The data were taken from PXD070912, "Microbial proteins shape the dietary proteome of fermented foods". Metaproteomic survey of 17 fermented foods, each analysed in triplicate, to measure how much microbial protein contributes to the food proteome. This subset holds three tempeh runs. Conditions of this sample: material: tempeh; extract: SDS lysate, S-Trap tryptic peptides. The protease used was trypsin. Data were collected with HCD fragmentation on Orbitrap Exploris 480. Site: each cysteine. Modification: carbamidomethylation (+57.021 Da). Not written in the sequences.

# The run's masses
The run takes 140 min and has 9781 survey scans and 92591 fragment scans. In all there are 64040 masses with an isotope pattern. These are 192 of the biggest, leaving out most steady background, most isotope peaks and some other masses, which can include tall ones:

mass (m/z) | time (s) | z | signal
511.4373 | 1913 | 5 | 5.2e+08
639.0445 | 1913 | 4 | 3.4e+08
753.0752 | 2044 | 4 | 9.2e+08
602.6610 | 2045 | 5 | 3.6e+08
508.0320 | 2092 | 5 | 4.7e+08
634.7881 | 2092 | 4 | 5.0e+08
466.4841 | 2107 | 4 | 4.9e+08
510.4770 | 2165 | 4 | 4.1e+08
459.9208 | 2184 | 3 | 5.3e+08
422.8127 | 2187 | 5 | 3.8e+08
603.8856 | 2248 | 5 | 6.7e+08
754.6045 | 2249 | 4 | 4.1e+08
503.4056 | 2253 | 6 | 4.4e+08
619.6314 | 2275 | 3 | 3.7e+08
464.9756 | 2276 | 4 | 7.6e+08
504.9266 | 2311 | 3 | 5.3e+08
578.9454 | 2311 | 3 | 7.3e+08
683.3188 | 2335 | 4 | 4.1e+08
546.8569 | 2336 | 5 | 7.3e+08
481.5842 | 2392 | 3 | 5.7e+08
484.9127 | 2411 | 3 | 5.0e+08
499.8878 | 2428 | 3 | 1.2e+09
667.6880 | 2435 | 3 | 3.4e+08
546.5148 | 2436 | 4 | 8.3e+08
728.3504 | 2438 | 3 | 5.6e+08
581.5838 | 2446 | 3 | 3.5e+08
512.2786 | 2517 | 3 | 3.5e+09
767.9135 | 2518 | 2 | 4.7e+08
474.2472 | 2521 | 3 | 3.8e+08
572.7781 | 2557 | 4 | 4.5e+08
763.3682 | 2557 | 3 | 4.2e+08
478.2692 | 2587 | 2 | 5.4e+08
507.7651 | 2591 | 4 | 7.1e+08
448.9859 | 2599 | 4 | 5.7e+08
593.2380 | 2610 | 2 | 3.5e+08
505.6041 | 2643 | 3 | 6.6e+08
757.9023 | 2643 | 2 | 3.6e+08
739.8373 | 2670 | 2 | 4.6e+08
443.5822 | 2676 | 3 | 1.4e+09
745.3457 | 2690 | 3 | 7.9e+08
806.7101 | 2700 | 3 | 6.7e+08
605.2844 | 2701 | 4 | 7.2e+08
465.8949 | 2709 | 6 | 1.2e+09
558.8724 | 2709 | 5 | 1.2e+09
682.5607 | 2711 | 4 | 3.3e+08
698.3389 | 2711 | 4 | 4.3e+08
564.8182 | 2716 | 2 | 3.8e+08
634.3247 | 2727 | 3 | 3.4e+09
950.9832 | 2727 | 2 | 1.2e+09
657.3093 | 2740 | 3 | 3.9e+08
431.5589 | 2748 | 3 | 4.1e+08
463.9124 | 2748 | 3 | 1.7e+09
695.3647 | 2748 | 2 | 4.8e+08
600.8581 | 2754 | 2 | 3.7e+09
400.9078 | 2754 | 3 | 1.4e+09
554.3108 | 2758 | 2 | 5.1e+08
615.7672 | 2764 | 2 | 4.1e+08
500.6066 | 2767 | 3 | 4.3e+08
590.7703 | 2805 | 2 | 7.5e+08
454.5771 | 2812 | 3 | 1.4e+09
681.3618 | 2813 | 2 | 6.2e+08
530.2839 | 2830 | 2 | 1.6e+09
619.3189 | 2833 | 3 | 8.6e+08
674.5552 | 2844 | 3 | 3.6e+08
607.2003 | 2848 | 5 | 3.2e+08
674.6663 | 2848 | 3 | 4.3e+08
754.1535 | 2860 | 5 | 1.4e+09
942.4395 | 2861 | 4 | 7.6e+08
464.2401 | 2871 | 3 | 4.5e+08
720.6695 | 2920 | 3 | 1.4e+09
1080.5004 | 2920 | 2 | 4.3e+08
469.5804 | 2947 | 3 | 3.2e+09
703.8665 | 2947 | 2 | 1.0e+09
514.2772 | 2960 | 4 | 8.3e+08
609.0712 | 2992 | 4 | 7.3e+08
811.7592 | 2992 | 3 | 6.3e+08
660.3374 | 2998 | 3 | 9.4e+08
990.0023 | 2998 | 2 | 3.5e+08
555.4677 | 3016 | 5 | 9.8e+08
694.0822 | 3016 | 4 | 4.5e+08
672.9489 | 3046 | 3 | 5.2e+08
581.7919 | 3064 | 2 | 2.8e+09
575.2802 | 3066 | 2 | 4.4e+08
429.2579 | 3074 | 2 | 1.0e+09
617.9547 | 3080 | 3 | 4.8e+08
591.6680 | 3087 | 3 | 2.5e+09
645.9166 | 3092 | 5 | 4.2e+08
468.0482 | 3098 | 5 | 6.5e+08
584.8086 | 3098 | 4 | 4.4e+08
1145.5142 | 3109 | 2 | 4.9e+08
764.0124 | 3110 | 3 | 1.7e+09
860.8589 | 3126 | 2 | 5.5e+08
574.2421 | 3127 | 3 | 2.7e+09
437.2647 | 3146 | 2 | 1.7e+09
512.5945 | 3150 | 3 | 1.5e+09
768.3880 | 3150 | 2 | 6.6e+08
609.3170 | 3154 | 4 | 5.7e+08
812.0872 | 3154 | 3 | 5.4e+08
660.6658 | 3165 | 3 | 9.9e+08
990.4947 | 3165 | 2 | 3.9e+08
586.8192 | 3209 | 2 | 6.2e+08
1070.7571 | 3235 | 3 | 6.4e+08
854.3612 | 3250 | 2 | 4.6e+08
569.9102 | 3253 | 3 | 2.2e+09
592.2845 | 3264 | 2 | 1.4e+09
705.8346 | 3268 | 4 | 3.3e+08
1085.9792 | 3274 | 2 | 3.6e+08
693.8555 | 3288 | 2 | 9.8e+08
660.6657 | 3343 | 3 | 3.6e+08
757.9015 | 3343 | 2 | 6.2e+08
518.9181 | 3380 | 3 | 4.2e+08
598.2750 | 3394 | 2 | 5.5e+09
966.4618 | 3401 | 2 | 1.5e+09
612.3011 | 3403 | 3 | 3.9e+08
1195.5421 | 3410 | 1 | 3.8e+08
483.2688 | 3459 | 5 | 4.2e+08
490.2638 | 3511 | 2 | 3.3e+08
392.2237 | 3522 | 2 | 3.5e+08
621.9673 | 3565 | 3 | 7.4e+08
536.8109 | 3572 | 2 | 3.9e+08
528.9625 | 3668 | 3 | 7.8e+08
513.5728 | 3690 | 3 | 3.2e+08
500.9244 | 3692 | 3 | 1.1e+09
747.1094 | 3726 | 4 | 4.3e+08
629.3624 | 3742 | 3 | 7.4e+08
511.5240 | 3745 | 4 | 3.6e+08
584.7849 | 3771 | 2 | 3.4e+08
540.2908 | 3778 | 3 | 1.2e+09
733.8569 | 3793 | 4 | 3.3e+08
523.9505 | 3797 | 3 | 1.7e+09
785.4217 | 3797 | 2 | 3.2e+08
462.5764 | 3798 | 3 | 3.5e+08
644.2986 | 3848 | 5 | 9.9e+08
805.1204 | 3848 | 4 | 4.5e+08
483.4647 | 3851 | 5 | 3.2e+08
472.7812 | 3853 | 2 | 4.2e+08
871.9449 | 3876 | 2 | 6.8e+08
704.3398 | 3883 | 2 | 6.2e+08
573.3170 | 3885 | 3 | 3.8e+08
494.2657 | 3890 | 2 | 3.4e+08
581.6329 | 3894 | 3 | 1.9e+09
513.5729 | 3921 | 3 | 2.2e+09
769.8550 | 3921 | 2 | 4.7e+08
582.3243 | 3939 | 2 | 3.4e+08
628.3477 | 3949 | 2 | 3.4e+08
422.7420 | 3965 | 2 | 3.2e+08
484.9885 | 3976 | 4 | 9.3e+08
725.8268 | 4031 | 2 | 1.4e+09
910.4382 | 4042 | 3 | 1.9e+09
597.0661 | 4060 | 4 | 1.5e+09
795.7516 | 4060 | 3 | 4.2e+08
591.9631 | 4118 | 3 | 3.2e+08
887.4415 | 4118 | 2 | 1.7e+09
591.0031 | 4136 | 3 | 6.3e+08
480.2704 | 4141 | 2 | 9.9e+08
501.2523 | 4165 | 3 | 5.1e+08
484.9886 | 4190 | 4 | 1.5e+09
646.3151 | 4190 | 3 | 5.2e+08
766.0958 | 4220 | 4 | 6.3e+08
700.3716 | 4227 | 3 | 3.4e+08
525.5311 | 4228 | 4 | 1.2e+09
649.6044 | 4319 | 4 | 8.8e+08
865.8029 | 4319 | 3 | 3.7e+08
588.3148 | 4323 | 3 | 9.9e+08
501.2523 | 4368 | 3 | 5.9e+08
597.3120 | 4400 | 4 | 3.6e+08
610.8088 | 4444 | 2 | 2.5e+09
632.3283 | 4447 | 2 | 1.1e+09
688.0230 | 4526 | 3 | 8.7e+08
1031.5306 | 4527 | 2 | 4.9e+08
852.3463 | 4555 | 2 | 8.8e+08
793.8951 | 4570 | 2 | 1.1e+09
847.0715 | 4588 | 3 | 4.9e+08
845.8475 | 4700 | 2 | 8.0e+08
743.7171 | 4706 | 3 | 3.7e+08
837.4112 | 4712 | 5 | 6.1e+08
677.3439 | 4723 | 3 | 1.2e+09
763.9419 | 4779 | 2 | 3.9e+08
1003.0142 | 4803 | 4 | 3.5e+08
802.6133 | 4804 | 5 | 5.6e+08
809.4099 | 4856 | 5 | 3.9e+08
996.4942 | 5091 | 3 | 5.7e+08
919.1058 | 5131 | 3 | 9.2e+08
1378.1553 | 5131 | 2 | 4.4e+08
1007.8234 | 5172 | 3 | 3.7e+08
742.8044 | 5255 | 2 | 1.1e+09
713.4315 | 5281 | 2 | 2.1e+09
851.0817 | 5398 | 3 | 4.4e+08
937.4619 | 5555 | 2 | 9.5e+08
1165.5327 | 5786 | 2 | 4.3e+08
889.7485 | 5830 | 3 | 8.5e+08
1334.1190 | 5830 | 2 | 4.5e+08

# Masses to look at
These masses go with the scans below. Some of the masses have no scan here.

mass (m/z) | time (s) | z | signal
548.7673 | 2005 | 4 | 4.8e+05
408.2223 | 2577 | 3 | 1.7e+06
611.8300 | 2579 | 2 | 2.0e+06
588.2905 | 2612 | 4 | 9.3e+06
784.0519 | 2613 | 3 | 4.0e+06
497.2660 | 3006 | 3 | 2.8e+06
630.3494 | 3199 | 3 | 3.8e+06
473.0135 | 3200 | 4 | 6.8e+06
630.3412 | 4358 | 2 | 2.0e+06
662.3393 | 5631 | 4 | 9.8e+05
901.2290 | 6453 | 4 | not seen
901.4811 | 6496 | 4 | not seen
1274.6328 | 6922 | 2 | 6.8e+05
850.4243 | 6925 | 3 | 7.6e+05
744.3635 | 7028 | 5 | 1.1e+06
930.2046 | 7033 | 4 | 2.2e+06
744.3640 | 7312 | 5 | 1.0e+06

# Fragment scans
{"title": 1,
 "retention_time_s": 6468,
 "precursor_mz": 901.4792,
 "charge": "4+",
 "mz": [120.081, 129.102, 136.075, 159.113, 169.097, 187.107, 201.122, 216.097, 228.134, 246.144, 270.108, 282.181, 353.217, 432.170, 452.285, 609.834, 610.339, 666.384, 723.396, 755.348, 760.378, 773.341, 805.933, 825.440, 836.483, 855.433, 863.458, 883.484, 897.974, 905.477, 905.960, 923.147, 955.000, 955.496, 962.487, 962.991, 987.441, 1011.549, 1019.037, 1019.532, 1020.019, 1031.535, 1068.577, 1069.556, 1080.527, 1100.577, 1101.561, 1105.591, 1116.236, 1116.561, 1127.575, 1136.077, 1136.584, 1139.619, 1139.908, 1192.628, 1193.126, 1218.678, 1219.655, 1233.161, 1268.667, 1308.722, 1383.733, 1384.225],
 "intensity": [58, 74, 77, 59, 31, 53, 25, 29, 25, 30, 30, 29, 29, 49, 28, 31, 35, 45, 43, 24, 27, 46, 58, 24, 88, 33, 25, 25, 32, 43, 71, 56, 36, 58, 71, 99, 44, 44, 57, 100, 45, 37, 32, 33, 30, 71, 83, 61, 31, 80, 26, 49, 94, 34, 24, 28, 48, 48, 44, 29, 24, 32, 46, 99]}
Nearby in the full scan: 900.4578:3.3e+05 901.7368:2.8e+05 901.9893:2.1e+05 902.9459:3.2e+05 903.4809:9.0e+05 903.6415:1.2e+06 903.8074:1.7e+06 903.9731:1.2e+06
ID: APIAVGDVIPDGILAYLDEEN(+0.98)KPQTVSIHSLAAGK [moderate, 70%]; APIAVGDVIPDGILAYLDEENKPQTVSIHSLAAGK as its M+1 isotope [very weak, 15%]
Interpreted peaks for the leading candidate: 883.484: y9+; 1308.722: y13+; 905.477: y17++; 962.991: y18++; 1019.532: y19++; 1136.584: y21++; 1193.126: y22++; 1384.225: y26++; 923.147: y26+++; 169.097: b2+; 282.181: b3+; 353.217: b4+; 452.285: b5+; 723.396: b8+; 836.483: b9+; 1105.591: b12+; 1218.678: b13+; 129.102: y1-H2O+; 187.107: y2-NH3+; 1127.575: y21-H2O++; 228.134: internal AVG; 270.108: internal PDG; 136.075: imm(Y)

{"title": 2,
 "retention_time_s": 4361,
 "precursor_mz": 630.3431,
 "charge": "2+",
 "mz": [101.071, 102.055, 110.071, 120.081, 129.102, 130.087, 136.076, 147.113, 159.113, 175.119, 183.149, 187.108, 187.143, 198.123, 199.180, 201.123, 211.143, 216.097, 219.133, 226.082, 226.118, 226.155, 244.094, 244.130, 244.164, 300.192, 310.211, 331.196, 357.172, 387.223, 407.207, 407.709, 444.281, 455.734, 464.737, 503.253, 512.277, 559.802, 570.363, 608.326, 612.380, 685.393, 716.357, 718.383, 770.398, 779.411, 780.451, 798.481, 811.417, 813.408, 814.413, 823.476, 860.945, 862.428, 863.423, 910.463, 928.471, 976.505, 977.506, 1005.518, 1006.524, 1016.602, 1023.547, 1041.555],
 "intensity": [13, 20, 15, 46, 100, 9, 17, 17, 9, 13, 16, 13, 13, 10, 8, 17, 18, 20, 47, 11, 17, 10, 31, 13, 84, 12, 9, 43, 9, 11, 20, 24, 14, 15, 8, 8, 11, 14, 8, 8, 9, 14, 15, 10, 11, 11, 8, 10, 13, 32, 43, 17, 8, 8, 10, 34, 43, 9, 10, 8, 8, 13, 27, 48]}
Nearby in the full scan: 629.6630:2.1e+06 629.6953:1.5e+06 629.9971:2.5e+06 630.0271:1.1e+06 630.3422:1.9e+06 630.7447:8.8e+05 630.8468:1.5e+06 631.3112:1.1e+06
ID: NELDKGIGTIIS [moderate, 65%]
Interpreted peaks: 219.133: y2+; 1016.602: y10+; 244.094: b2+; 357.172: b3+; 770.398: b7+; 928.471: b9+; 464.737: b9++; 1041.555: b10+; 201.123: y2-H2O+; 226.082: b2-H2O+; 910.463: b9-H2O+; 455.734: b9-H2O++; 1023.547: b10-H2O+; 512.277: b10-H2O++; 216.097: a2+; 102.055: imm(E)

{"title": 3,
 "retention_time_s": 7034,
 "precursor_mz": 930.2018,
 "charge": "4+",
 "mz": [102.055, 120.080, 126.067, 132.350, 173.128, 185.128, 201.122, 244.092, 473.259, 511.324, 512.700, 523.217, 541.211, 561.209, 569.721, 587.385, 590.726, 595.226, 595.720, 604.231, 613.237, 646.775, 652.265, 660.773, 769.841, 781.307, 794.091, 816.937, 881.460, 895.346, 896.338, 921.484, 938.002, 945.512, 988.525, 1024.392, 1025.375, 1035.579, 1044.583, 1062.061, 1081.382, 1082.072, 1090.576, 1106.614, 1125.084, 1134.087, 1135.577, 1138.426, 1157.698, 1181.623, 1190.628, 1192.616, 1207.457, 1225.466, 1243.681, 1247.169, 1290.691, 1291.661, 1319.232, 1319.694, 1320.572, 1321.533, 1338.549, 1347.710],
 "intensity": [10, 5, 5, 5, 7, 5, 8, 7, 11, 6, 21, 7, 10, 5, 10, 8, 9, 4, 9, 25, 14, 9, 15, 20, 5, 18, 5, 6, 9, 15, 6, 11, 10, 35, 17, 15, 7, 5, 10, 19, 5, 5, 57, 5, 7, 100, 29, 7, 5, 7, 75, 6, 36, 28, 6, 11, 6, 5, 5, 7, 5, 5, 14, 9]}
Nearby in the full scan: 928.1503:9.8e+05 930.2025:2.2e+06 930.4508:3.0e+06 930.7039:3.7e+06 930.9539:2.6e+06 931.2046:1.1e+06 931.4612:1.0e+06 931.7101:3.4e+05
ID: HQQEEENEGGSILSGFTLEFLEHAFSVDKQIAK [very strong, 99%]
Interpreted peaks: 587.385: y5+; 1035.579: y9+; 1106.614: y10+; 1243.681: y11+; 816.937: y14++; 881.460: y15++; 938.002: y16++; 988.525: y17++; 1062.061: y18++; 1090.576: y19++; 1134.087: y20++; 1190.628: y21++; 794.091: y21+++; 1247.169: y22++; 1290.691: y23++; 1347.710: y25++; 652.265: b5+; 781.307: b6+; 895.346: b7+; 1024.392: b8+; 512.700: b8++; 541.211: b9++; 1138.426: b10+; 569.721: b10++; 1225.466: b11+; 613.237: b11++; 1338.549: b12+; 769.841: b14++; 201.122: y2-NH3+; 1125.084: y20-H2O++; 1181.623: y21-H2O++; 561.209: b10-NH3++; 1207.457: b11-H2O+; 604.231: b11-H2O++; 1321.533: b12-NH3+; 660.773: b12-H2O++; 185.128: internal IA; 244.092: internal EN; 102.055: imm(E); 120.080: imm(F)

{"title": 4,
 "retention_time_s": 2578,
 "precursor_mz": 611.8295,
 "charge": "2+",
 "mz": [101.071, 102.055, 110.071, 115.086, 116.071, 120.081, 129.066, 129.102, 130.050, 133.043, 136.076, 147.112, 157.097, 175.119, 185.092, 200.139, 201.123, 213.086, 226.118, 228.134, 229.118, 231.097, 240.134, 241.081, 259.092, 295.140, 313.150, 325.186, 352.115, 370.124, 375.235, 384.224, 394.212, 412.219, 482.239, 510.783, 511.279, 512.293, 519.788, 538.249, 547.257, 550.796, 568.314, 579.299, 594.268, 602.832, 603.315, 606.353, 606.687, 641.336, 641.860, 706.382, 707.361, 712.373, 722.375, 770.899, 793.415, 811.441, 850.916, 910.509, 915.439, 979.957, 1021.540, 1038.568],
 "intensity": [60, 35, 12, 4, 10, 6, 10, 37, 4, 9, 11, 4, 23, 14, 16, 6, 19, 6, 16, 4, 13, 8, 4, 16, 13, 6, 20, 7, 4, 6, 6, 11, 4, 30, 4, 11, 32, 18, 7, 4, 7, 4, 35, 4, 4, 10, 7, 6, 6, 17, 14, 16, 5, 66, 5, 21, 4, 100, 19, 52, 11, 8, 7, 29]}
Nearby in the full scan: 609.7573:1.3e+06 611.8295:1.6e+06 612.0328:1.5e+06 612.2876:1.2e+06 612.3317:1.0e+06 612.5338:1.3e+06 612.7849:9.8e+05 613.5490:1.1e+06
ID: SPQVVAEHTVR [very strong, 99%]
Interpreted peaks: 175.119: y1+; 375.235: y3+; 512.293: y4+; 641.336: y5+; 712.373: y6+; 811.441: y7+; 910.509: y8+; 1038.568: y9+; 519.788: y9++; 568.314: y10++; 185.092: b2+; 313.150: b3+; 412.219: b4+; 1021.540: y9-NH3+; 510.783: y9-H2O++; 295.140: b3-H2O+; 394.212: b4-H2O+; 157.097: a2+; 384.224: a4+; 603.315: p-NH3++; 200.139: internal QV-CO; 201.123: internal TV; 226.118: internal PQ; 228.134: internal QV; 325.186: internal PQV; 101.071: imm(Q); 102.055: imm(E); 110.071: imm(H)

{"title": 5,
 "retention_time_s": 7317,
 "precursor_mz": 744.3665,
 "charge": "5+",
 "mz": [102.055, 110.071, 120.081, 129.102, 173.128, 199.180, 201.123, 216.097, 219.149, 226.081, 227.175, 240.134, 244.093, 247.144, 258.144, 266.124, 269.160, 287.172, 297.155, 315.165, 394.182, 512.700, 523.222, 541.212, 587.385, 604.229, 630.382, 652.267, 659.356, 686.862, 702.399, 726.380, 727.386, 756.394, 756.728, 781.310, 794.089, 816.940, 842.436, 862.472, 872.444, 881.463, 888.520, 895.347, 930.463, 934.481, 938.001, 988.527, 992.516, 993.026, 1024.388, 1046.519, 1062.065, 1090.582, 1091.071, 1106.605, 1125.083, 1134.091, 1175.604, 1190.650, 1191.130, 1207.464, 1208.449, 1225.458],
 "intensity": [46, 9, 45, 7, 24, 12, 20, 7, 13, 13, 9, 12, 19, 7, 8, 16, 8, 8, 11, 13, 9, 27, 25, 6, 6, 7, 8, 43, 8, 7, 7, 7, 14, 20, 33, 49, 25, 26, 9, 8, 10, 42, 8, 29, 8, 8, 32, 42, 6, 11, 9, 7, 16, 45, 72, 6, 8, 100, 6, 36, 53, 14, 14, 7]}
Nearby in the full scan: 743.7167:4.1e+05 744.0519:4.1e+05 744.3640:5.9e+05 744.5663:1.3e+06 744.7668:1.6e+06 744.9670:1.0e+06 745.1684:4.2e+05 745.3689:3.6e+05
The same neutral mass as scan 3, in a different charge state, but 5 min later. The peaks in common include scan 3's y14++, y15++, y16++, y17++, y18++, y19++, y20++ and y21+++.
ID: HQQEEENEGGSILSGFTLEFLEHAFSVDKQIAK [very strong, 99%]
Interpreted peaks: 587.385: y5+; 888.520: y8+; 1106.605: y10+; 686.862: y12++; 816.940: y14++; 881.463: y15++; 938.001: y16++; 988.527: y17++; 659.356: y17+++; 1062.065: y18++; 1090.582: y19++; 727.386: y19+++; 1134.091: y20++; 756.394: y20+++; 794.089: y21+++; 266.124: b2+; 394.182: b3+; 523.222: b4+; 652.267: b5+; 781.310: b6+; 895.347: b7+; 1024.388: b8+; 512.700: b8++; 541.212: b9++; 1225.458: b11+; 129.102: y1-H2O+; 201.123: y2-NH3+; 872.444: y15-H2O++; 1125.083: y20-H2O++; 1207.464: b11-H2O+; 1208.449: b11-NH3+; 604.229: b11-H2O++; 199.180: internal IL-CO; 216.097: internal EN-CO; 226.081: internal EN-H2O; 227.175: internal IL; 240.134: internal GSI-H2O; 244.093: internal EN; 258.144: internal GSI; 315.165: internal GGSI; 102.055: imm(E); 110.071: imm(H); 120.081: imm(F); 756.728: y20+++ isotope

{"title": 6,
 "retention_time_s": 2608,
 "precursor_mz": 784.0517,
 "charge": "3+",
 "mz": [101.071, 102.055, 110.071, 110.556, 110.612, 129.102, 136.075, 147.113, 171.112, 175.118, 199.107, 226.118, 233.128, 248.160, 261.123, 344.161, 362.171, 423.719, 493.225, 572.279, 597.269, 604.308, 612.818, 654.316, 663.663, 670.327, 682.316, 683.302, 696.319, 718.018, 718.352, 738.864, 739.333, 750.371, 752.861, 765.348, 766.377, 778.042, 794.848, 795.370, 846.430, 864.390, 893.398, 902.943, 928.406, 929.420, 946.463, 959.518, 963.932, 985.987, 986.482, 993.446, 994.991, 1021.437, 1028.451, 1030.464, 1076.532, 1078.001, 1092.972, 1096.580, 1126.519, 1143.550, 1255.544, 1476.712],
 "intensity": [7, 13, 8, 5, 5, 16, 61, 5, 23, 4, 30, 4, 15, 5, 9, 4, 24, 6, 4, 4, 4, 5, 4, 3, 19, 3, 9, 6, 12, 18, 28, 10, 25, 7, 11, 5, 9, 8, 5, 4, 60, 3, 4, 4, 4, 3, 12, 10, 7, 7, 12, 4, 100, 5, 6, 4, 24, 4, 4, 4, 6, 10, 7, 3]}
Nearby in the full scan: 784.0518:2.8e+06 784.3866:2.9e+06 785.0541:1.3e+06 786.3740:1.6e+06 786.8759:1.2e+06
ID: TPYPSTNIHDQHLPQQSSATK [very strong, 99%]
Interpreted peaks: 147.113: y1+; 248.160: y2+; 846.430: y8+; 423.719: y8++; 959.518: y9+; 1096.580: y10+; 612.818: y11++; 670.327: y12++; 1476.712: y13+; 738.864: y13++; 902.943: y16++; 946.463: y17++; 994.991: y18++; 663.663: y18+++; 1076.532: y19++; 718.018: y19+++; 750.371: y20+++; 199.107: b2+; 362.171: b3+; 1126.519: b10+; 696.319: b12++; 752.861: b13++; 129.102: y1-H2O+; 604.308: y11-NH3++; 985.987: y18-H2O++; 986.482: y18-NH3++; 344.161: b3-H2O+; 171.112: a2+; 778.042: p-H2O+++; 226.118: internal PQ; 233.128: internal PY-CO; 261.123: internal PY; 101.071: imm(Q); 110.071: imm(H); 136.075: imm(Y); 718.352: y19+++ isotope

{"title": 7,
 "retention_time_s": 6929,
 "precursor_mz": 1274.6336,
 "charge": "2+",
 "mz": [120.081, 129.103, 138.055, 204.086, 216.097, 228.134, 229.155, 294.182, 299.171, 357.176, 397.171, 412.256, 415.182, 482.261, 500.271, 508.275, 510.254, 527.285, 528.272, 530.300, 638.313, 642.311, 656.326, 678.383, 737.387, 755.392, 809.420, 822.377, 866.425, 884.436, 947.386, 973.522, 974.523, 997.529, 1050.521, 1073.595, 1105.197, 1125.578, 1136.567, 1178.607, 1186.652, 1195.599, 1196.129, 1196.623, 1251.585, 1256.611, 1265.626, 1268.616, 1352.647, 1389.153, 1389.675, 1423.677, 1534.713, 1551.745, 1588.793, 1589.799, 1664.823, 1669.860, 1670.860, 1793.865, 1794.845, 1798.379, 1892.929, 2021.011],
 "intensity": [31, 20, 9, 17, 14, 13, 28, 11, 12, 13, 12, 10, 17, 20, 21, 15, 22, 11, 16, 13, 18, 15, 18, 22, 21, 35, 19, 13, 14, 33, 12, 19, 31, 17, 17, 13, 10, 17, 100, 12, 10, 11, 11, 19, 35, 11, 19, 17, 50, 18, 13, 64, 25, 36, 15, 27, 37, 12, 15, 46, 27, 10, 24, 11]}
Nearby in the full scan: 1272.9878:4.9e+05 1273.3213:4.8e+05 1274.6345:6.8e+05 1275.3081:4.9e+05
ID: ELDGIQVELQATDPTEMGLDVFK [very strong, 99%]
Interpreted peaks: 294.182: y2+; 508.275: y4+; 678.383: y6+; 809.420: y7+; 1136.567: y10+; 1251.585: y11+; 1352.647: y12+; 1423.677: y13+; 1551.745: y14+; 1664.823: y15+; 1793.865: y16+; 1892.929: y17+; 2021.011: y18+; 415.182: b4+; 528.272: b5+; 656.326: b6+; 755.392: b7+; 884.436: b8+; 997.529: b9+; 1125.578: b10+; 1196.623: b11+; 129.103: y1-H2O+; 1534.713: y14-NH3+; 397.171: b4-H2O+; 510.254: b5-H2O+; 638.313: b6-H2O+; 737.387: b7-H2O+; 866.425: b8-H2O+; 1178.607: b11-H2O+; 500.271: a5+; 1265.626: p-H2O++; 228.134: internal QV; 299.171: internal GIQ; 357.176: internal QVE; 120.081: imm(F)

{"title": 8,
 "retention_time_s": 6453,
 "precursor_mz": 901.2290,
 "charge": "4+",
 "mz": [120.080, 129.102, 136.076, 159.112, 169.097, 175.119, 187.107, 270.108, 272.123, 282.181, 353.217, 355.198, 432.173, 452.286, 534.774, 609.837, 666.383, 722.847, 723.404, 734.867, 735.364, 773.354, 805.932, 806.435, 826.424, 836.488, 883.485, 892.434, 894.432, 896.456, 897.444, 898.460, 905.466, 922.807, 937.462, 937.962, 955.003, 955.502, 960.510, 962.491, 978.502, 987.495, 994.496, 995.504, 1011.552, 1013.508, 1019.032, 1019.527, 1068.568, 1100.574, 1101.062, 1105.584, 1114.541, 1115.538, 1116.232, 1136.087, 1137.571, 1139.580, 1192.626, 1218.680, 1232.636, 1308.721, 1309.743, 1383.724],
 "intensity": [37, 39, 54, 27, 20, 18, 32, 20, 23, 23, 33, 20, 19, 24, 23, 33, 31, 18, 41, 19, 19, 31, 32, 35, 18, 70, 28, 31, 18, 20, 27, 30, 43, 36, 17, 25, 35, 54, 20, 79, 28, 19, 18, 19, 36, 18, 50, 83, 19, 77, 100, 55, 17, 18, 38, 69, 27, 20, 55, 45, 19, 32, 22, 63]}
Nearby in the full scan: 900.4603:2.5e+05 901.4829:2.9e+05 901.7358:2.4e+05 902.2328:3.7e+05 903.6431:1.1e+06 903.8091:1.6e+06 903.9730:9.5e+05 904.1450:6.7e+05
ID: APIAVGDVIPDGILAYLDEENKPQTVSIHSLAAGK [strong, 90%]
Interpreted peaks: 883.485: y9+; 1308.721: y13+; 962.491: y18++; 1019.032: y19++; 1100.574: y20++; 1136.087: y21++; 1192.626: y22++; 1383.724: y26++; 922.807: y26+++; 960.510: y27+++; 169.097: b2+; 282.181: b3+; 353.217: b4+; 452.286: b5+; 723.404: b8+; 836.488: b9+; 1105.584: b12+; 1218.680: b13+; 1019.527: b29+++; 129.102: y1-H2O+; 187.107: y2-NH3+; 896.456: y17-NH3++; 270.108: internal PDG; 272.123: internal VGD; 136.076: imm(Y)

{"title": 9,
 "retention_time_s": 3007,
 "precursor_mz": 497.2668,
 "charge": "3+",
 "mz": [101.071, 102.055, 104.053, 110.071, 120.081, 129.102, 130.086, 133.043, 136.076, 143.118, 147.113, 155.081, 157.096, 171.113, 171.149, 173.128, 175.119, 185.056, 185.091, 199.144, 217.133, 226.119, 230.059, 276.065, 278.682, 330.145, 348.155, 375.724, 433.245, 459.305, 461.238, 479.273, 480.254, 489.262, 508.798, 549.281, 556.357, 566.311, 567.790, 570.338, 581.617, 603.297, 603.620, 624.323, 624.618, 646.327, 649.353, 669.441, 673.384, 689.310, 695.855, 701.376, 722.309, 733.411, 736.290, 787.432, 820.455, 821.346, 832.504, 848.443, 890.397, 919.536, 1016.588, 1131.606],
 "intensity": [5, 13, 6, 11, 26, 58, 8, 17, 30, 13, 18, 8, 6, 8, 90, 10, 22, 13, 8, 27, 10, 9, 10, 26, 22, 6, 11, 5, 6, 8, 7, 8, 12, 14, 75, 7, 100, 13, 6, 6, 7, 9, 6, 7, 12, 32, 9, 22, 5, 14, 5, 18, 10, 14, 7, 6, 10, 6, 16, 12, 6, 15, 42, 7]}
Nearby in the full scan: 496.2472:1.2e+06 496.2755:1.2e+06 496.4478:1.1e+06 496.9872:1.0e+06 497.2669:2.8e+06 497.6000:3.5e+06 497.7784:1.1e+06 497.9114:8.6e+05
ID: VVCDPSYLPGKVR [very strong, 99%]
Interpreted peaks: 175.119: y1+; 459.305: y4+; 556.357: y5+; 278.682: y5++; 669.441: y6+; 832.504: y7+; 919.536: y8+; 1016.588: y9+; 508.798: y9++; 1131.606: y10+; 566.311: y10++; 646.327: y11++; 695.855: y12++; 199.144: b2+; 821.346: b7+; 171.149: a2+; 155.081: internal PG; 157.096: internal PS-CO; 185.091: internal PS; 276.065: internal CD; 330.145: internal PSY-H2O; 348.155: internal PSY; 461.238: internal PSYL; 133.043: imm(C(cam)); 136.076: imm(Y)

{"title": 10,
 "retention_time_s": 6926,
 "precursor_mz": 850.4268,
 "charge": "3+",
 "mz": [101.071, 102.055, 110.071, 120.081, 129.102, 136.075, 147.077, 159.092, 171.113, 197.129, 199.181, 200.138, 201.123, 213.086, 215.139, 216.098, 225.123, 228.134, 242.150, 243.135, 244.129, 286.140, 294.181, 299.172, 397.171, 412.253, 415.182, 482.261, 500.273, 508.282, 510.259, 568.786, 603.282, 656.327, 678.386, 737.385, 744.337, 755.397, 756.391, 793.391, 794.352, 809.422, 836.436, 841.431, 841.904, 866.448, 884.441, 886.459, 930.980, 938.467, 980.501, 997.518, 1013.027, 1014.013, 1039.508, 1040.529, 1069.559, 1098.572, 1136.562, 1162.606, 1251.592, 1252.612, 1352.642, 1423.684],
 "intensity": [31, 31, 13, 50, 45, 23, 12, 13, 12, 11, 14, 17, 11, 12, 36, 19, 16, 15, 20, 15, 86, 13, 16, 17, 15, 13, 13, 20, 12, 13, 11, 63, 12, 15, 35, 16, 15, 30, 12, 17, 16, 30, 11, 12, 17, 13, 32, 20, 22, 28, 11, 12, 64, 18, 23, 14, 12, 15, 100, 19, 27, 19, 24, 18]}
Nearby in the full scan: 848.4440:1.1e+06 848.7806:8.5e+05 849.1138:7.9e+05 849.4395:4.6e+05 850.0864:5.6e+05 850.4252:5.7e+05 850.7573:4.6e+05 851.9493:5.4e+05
ID: ELDGIQVELQATDPTEMGLDVFK as its M+1 isotope [very strong, 99%]
Interpreted peaks: 294.181: y2+; 197.129: y3++; 508.282: y4+; 678.386: y6+; 809.422: y7+; 938.467: y8+; 1039.508: y9+; 1136.562: y10+; 568.786: y10++; 1251.592: y11+; 1352.642: y12+; 1423.684: y13+; 243.135: b2+; 415.182: b4+; 656.327: b6+; 755.397: b7+; 884.441: b8+; 997.518: b9+; 129.102: y1-H2O+; 225.123: b2-H2O+; 397.171: b4-H2O+; 510.259: b5-H2O+; 737.385: b7-H2O+; 980.501: b9-NH3+; 102.055: a1+; 215.139: a2+; 171.113: internal GI; 200.138: internal QV-CO; 213.086: internal DP; 228.134: internal QV; 242.150: internal IQ; 286.140: internal LDG; 299.172: internal GIQ; 101.071: imm(Q); 120.081: imm(F)

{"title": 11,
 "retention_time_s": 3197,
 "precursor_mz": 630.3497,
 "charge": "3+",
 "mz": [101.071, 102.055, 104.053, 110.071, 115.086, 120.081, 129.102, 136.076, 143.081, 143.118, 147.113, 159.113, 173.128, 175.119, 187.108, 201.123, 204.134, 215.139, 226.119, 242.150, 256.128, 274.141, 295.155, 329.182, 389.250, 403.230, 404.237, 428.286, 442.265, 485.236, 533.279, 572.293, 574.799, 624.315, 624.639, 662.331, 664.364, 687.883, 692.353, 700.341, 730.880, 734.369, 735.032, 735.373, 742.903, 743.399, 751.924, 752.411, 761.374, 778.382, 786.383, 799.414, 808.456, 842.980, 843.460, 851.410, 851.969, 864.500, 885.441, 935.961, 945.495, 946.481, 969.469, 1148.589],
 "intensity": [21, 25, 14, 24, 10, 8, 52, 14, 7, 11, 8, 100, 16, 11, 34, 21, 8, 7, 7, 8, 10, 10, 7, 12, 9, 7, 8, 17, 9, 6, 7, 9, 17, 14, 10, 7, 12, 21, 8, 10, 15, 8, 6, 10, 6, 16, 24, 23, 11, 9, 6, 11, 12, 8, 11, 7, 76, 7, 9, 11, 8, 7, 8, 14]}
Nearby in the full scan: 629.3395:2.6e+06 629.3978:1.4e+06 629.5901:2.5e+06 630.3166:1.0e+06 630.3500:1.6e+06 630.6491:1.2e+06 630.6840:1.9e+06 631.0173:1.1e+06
ID: SVSLQLISATKADAN(+0.98)GKGK [strong, 90%]
Interpreted peaks: 147.113: y1+; 204.134: y2+; 389.250: y4+; 761.374: y8+; 1148.589: y12+; 574.799: y12++; 687.883: y14++; 808.456: y16++; 851.969: y17++; 187.108: b2+; 274.141: b3+; 843.460: b17++; 129.102: y1-H2O+; 742.903: y15-H2O++; 743.399: y15-NH3++; 256.128: b3-H2O+; 159.113: a2+; 173.128: internal SL-CO; 201.123: internal SL; 242.150: internal LQ; 329.182: internal SLQ; 442.265: internal SLQL; 101.071: imm(Q)

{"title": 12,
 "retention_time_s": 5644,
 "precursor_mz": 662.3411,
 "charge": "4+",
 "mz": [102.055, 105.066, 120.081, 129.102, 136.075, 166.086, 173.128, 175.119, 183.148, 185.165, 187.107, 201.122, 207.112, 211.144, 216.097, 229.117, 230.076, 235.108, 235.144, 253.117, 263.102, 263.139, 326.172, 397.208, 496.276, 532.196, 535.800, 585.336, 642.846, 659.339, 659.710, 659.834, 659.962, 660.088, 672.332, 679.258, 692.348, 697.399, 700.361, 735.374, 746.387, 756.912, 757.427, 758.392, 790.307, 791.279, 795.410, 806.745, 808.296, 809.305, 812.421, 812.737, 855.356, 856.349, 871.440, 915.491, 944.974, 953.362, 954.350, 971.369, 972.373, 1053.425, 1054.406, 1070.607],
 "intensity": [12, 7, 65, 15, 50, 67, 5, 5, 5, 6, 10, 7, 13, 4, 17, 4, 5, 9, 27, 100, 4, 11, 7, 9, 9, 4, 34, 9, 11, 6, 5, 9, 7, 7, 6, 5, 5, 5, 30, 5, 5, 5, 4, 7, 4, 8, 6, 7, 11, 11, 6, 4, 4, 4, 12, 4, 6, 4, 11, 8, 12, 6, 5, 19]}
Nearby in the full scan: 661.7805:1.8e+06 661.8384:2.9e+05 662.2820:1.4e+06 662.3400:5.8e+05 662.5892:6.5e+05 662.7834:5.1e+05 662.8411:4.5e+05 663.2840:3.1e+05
ID: VYPLDAVFDNLDDVPEDIKANKR [strong, 90%]
Interpreted peaks: 175.119: y1+; 1070.607: y9+; 535.800: y9++; 585.336: y10++; 642.846: y11++; 700.361: y12++; 756.912: y13++; 871.440: y15++; 944.974: y16++; 795.410: y21+++; 263.139: b2+; 659.339: b6+; 235.144: a2+; 326.172: internal PLD; 397.208: internal PLDA; 496.276: internal PLDAV; 102.055: imm(E); 120.081: imm(F); 136.075: imm(Y)

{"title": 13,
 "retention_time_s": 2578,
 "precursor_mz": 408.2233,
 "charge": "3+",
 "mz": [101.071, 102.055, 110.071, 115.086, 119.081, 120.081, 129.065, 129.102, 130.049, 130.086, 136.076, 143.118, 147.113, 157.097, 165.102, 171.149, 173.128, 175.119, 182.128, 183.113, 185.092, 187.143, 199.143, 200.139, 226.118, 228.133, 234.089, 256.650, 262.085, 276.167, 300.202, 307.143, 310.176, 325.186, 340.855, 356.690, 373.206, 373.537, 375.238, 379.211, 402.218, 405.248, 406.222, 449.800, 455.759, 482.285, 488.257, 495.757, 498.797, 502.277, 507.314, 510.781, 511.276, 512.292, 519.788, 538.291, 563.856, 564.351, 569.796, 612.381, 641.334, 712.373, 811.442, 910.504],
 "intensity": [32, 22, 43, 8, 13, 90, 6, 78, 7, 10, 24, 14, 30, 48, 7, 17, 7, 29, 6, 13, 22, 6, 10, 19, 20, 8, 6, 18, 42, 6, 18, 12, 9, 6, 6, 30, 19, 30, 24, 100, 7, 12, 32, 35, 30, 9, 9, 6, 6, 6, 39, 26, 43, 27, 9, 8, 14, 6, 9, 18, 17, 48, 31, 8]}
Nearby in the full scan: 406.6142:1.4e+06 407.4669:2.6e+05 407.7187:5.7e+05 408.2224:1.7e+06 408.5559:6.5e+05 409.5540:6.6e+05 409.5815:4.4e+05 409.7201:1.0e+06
The same neutral mass as scan 4, in a different charge state and at about the same time. Recurring here: scan 4's y1+, y3+, y4+, y5+, y6+, y7+, y8+ and y9++.
ID: SPQVVAEHTVR [very strong, 99%]
Interpreted peaks: 175.119: y1+; 375.238: y3+; 512.292: y4+; 256.650: y4++; 641.334: y5+; 712.373: y6+; 356.690: y6++; 811.442: y7+; 406.222: y7++; 910.504: y8+; 455.759: y8++; 519.788: y9++; 379.211: y10+++; 185.092: b2+; 510.781: y9-H2O++; 511.276: y9-NH3++; 157.097: a2+; 402.218: p-H2O+++; 325.186: internal PQV; 101.071: imm(Q); 102.055: imm(E); 110.071: imm(H)

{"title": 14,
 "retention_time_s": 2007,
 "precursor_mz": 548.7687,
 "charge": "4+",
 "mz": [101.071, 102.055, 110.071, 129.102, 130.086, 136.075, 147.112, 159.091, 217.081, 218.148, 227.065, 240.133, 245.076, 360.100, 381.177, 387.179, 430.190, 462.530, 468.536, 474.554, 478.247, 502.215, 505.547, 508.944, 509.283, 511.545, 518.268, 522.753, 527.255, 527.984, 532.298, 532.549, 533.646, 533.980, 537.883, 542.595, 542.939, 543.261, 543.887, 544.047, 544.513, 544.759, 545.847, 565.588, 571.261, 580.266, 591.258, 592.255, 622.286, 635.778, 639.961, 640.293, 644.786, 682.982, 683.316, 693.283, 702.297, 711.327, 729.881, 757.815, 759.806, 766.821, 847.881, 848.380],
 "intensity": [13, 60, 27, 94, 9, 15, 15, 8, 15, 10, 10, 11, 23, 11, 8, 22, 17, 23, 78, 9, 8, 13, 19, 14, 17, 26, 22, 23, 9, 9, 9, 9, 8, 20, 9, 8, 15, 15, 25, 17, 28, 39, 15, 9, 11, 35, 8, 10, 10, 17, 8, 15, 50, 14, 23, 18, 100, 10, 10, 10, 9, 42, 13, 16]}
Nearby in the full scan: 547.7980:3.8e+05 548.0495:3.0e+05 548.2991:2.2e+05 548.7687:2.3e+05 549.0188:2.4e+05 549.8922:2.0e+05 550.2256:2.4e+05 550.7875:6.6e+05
ID: KQQLGSEGYHEMGTKGGQTR [weak, 60%]
Interpreted peaks: 518.268: y5+; 711.327: y13++; 474.554: y13+++; 847.881: y16++; 565.588: y16+++; 240.133: b2-NH3+; 544.513: p-NH3++++; 101.071: imm(Q); 102.055: imm(E); 110.071: imm(H); 136.075: imm(Y); 544.759: p-NH3++++ isotope; 848.380: y16++ isotope

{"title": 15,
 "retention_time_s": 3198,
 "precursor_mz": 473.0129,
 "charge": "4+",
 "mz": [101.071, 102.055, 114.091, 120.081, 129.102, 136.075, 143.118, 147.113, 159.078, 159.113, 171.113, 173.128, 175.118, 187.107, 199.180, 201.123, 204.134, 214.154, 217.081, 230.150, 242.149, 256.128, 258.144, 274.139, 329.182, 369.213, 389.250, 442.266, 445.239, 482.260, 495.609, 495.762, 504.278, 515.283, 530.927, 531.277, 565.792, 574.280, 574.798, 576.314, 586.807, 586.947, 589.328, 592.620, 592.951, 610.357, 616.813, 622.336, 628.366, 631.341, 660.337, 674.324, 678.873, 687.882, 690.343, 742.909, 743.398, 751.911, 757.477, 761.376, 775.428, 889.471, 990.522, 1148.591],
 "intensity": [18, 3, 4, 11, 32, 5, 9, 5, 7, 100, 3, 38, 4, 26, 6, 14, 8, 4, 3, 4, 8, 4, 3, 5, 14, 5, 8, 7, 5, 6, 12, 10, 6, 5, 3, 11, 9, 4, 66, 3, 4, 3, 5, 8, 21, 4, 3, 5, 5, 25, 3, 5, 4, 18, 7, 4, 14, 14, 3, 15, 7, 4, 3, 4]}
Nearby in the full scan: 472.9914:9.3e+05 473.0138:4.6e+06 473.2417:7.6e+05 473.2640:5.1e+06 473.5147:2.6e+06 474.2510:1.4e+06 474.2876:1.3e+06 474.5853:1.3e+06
The same neutral mass as scan 11, at another charge and at about the same time. Shared peaks include scan 11's b3+, y1+, y2+, y4+, y8+, y12+, y12++ and y14++.
ID: SVSLQLISATKADAN(+0.98)GKGK [very strong, 98%]
Interpreted peaks: 147.113: y1+; 204.134: y2+; 389.250: y4+; 504.278: y5+; 690.343: y7+; 761.376: y8+; 889.471: y9+; 445.239: y9++; 990.522: y10+; 495.762: y10++; 531.277: y11++; 1148.591: y12+; 574.798: y12++; 631.341: y13++; 687.882: y14++; 751.911: y15++; 187.107: b2+; 274.139: b3+; 515.283: b5+; 628.366: b6+; 129.102: y1-H2O+; 565.792: y12-H2O++; 622.336: y13-H2O++; 678.873: y14-H2O++; 742.909: y15-H2O++; 743.398: y15-NH3++; 256.128: b3-H2O+; 369.213: b4-H2O+; 610.357: b6-H2O+; 159.113: a2+; 159.078: internal SA; 173.128: internal SL-CO; 201.123: internal SL; 214.154: internal LQ-CO; 230.150: internal TK; 242.149: internal LQ; 329.182: internal SLQ; 442.266: internal SLQL; 101.071: imm(Q)

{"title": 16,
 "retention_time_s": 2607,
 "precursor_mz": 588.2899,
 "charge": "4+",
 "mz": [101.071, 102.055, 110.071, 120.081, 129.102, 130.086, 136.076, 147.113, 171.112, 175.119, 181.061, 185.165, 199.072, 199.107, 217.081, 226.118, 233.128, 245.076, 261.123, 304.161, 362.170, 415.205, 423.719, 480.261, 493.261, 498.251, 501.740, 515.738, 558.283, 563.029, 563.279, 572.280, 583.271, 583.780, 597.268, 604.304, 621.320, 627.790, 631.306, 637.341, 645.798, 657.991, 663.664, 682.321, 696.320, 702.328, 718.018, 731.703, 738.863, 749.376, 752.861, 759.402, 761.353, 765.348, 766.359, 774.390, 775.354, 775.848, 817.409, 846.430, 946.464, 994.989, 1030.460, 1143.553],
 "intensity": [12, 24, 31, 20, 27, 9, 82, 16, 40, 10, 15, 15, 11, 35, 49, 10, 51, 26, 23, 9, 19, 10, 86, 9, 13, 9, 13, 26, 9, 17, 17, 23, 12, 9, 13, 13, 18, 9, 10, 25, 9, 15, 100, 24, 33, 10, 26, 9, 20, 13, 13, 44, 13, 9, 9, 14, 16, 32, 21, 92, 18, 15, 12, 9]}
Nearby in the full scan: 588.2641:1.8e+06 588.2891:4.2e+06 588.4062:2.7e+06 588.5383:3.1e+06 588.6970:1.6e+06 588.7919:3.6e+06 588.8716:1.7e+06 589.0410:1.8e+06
Same neutral mass as scan 6, at another charge and at about the same time. Shared peaks include that scan's y1+, y8+, y8++, y13++, y17++, y18++, y18+++ and y19+++.
ID: TPYPSTNIHDQHLPQQSSATK [very strong, 99%]
Interpreted peaks: 147.113: y1+; 493.261: y5+; 621.320: y6+; 749.376: y7+; 846.430: y8+; 423.719: y8++; 480.261: y9++; 738.863: y13++; 946.464: y17++; 631.306: y17+++; 994.989: y18++; 663.664: y18+++; 718.018: y19+++; 563.029: y20++++; 199.107: b2+; 362.170: b3+; 761.353: b7+; 627.790: b11++; 696.320: b12++; 752.861: b13++; 129.102: y1-H2O+; 130.086: y1-NH3+; 415.205: y8-NH3++; 171.112: a2+; 226.118: internal PQ; 233.128: internal PY-CO; 261.123: internal PY; 101.071: imm(Q); 110.071: imm(H); 136.076: imm(Y); 563.279: y20++++ isotope

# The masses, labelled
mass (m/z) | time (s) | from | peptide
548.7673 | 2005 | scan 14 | KQQLGSEGYHEMGTKGGQTR (uncertain)
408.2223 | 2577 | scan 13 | SPQVVAEHTVR
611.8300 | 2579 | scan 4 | SPQVVAEHTVR
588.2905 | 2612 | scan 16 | TPYPSTNIHDQHLPQQSSATK
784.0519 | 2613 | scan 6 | TPYPSTNIHDQHLPQQSSATK
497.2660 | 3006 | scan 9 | VVCDPSYLPGKVR
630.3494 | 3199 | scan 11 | SVSLQLISATKADAN(+0.98)GKGK
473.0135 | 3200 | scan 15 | SVSLQLISATKADAN(+0.98)GKGK
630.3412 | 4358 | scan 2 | NELDKGIGTIIS (uncertain)
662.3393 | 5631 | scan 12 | VYPLDAVFDNLDDVPEDIKANKR
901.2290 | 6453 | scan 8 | APIAVGDVIPDGILAYLDEENKPQTVSIHSLAAGK
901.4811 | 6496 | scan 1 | APIAVGDVIPDGILAYLDEEN(+0.98)KPQTVSIHSLAAGK (modification uncertain)
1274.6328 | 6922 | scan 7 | ELDGIQVELQATDPTEMGLDVFK
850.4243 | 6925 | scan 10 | ELDGIQVELQATDPTEMGLDVFK as its M+1 isotope
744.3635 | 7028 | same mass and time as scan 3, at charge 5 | HQQEEENEGGSILSGFTLEFLEHAFSVDKQIAK
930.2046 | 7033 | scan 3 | HQQEEENEGGSILSGFTLEFLEHAFSVDKQIAK
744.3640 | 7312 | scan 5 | HQQEEENEGGSILSGFTLEFLEHAFSVDKQIAK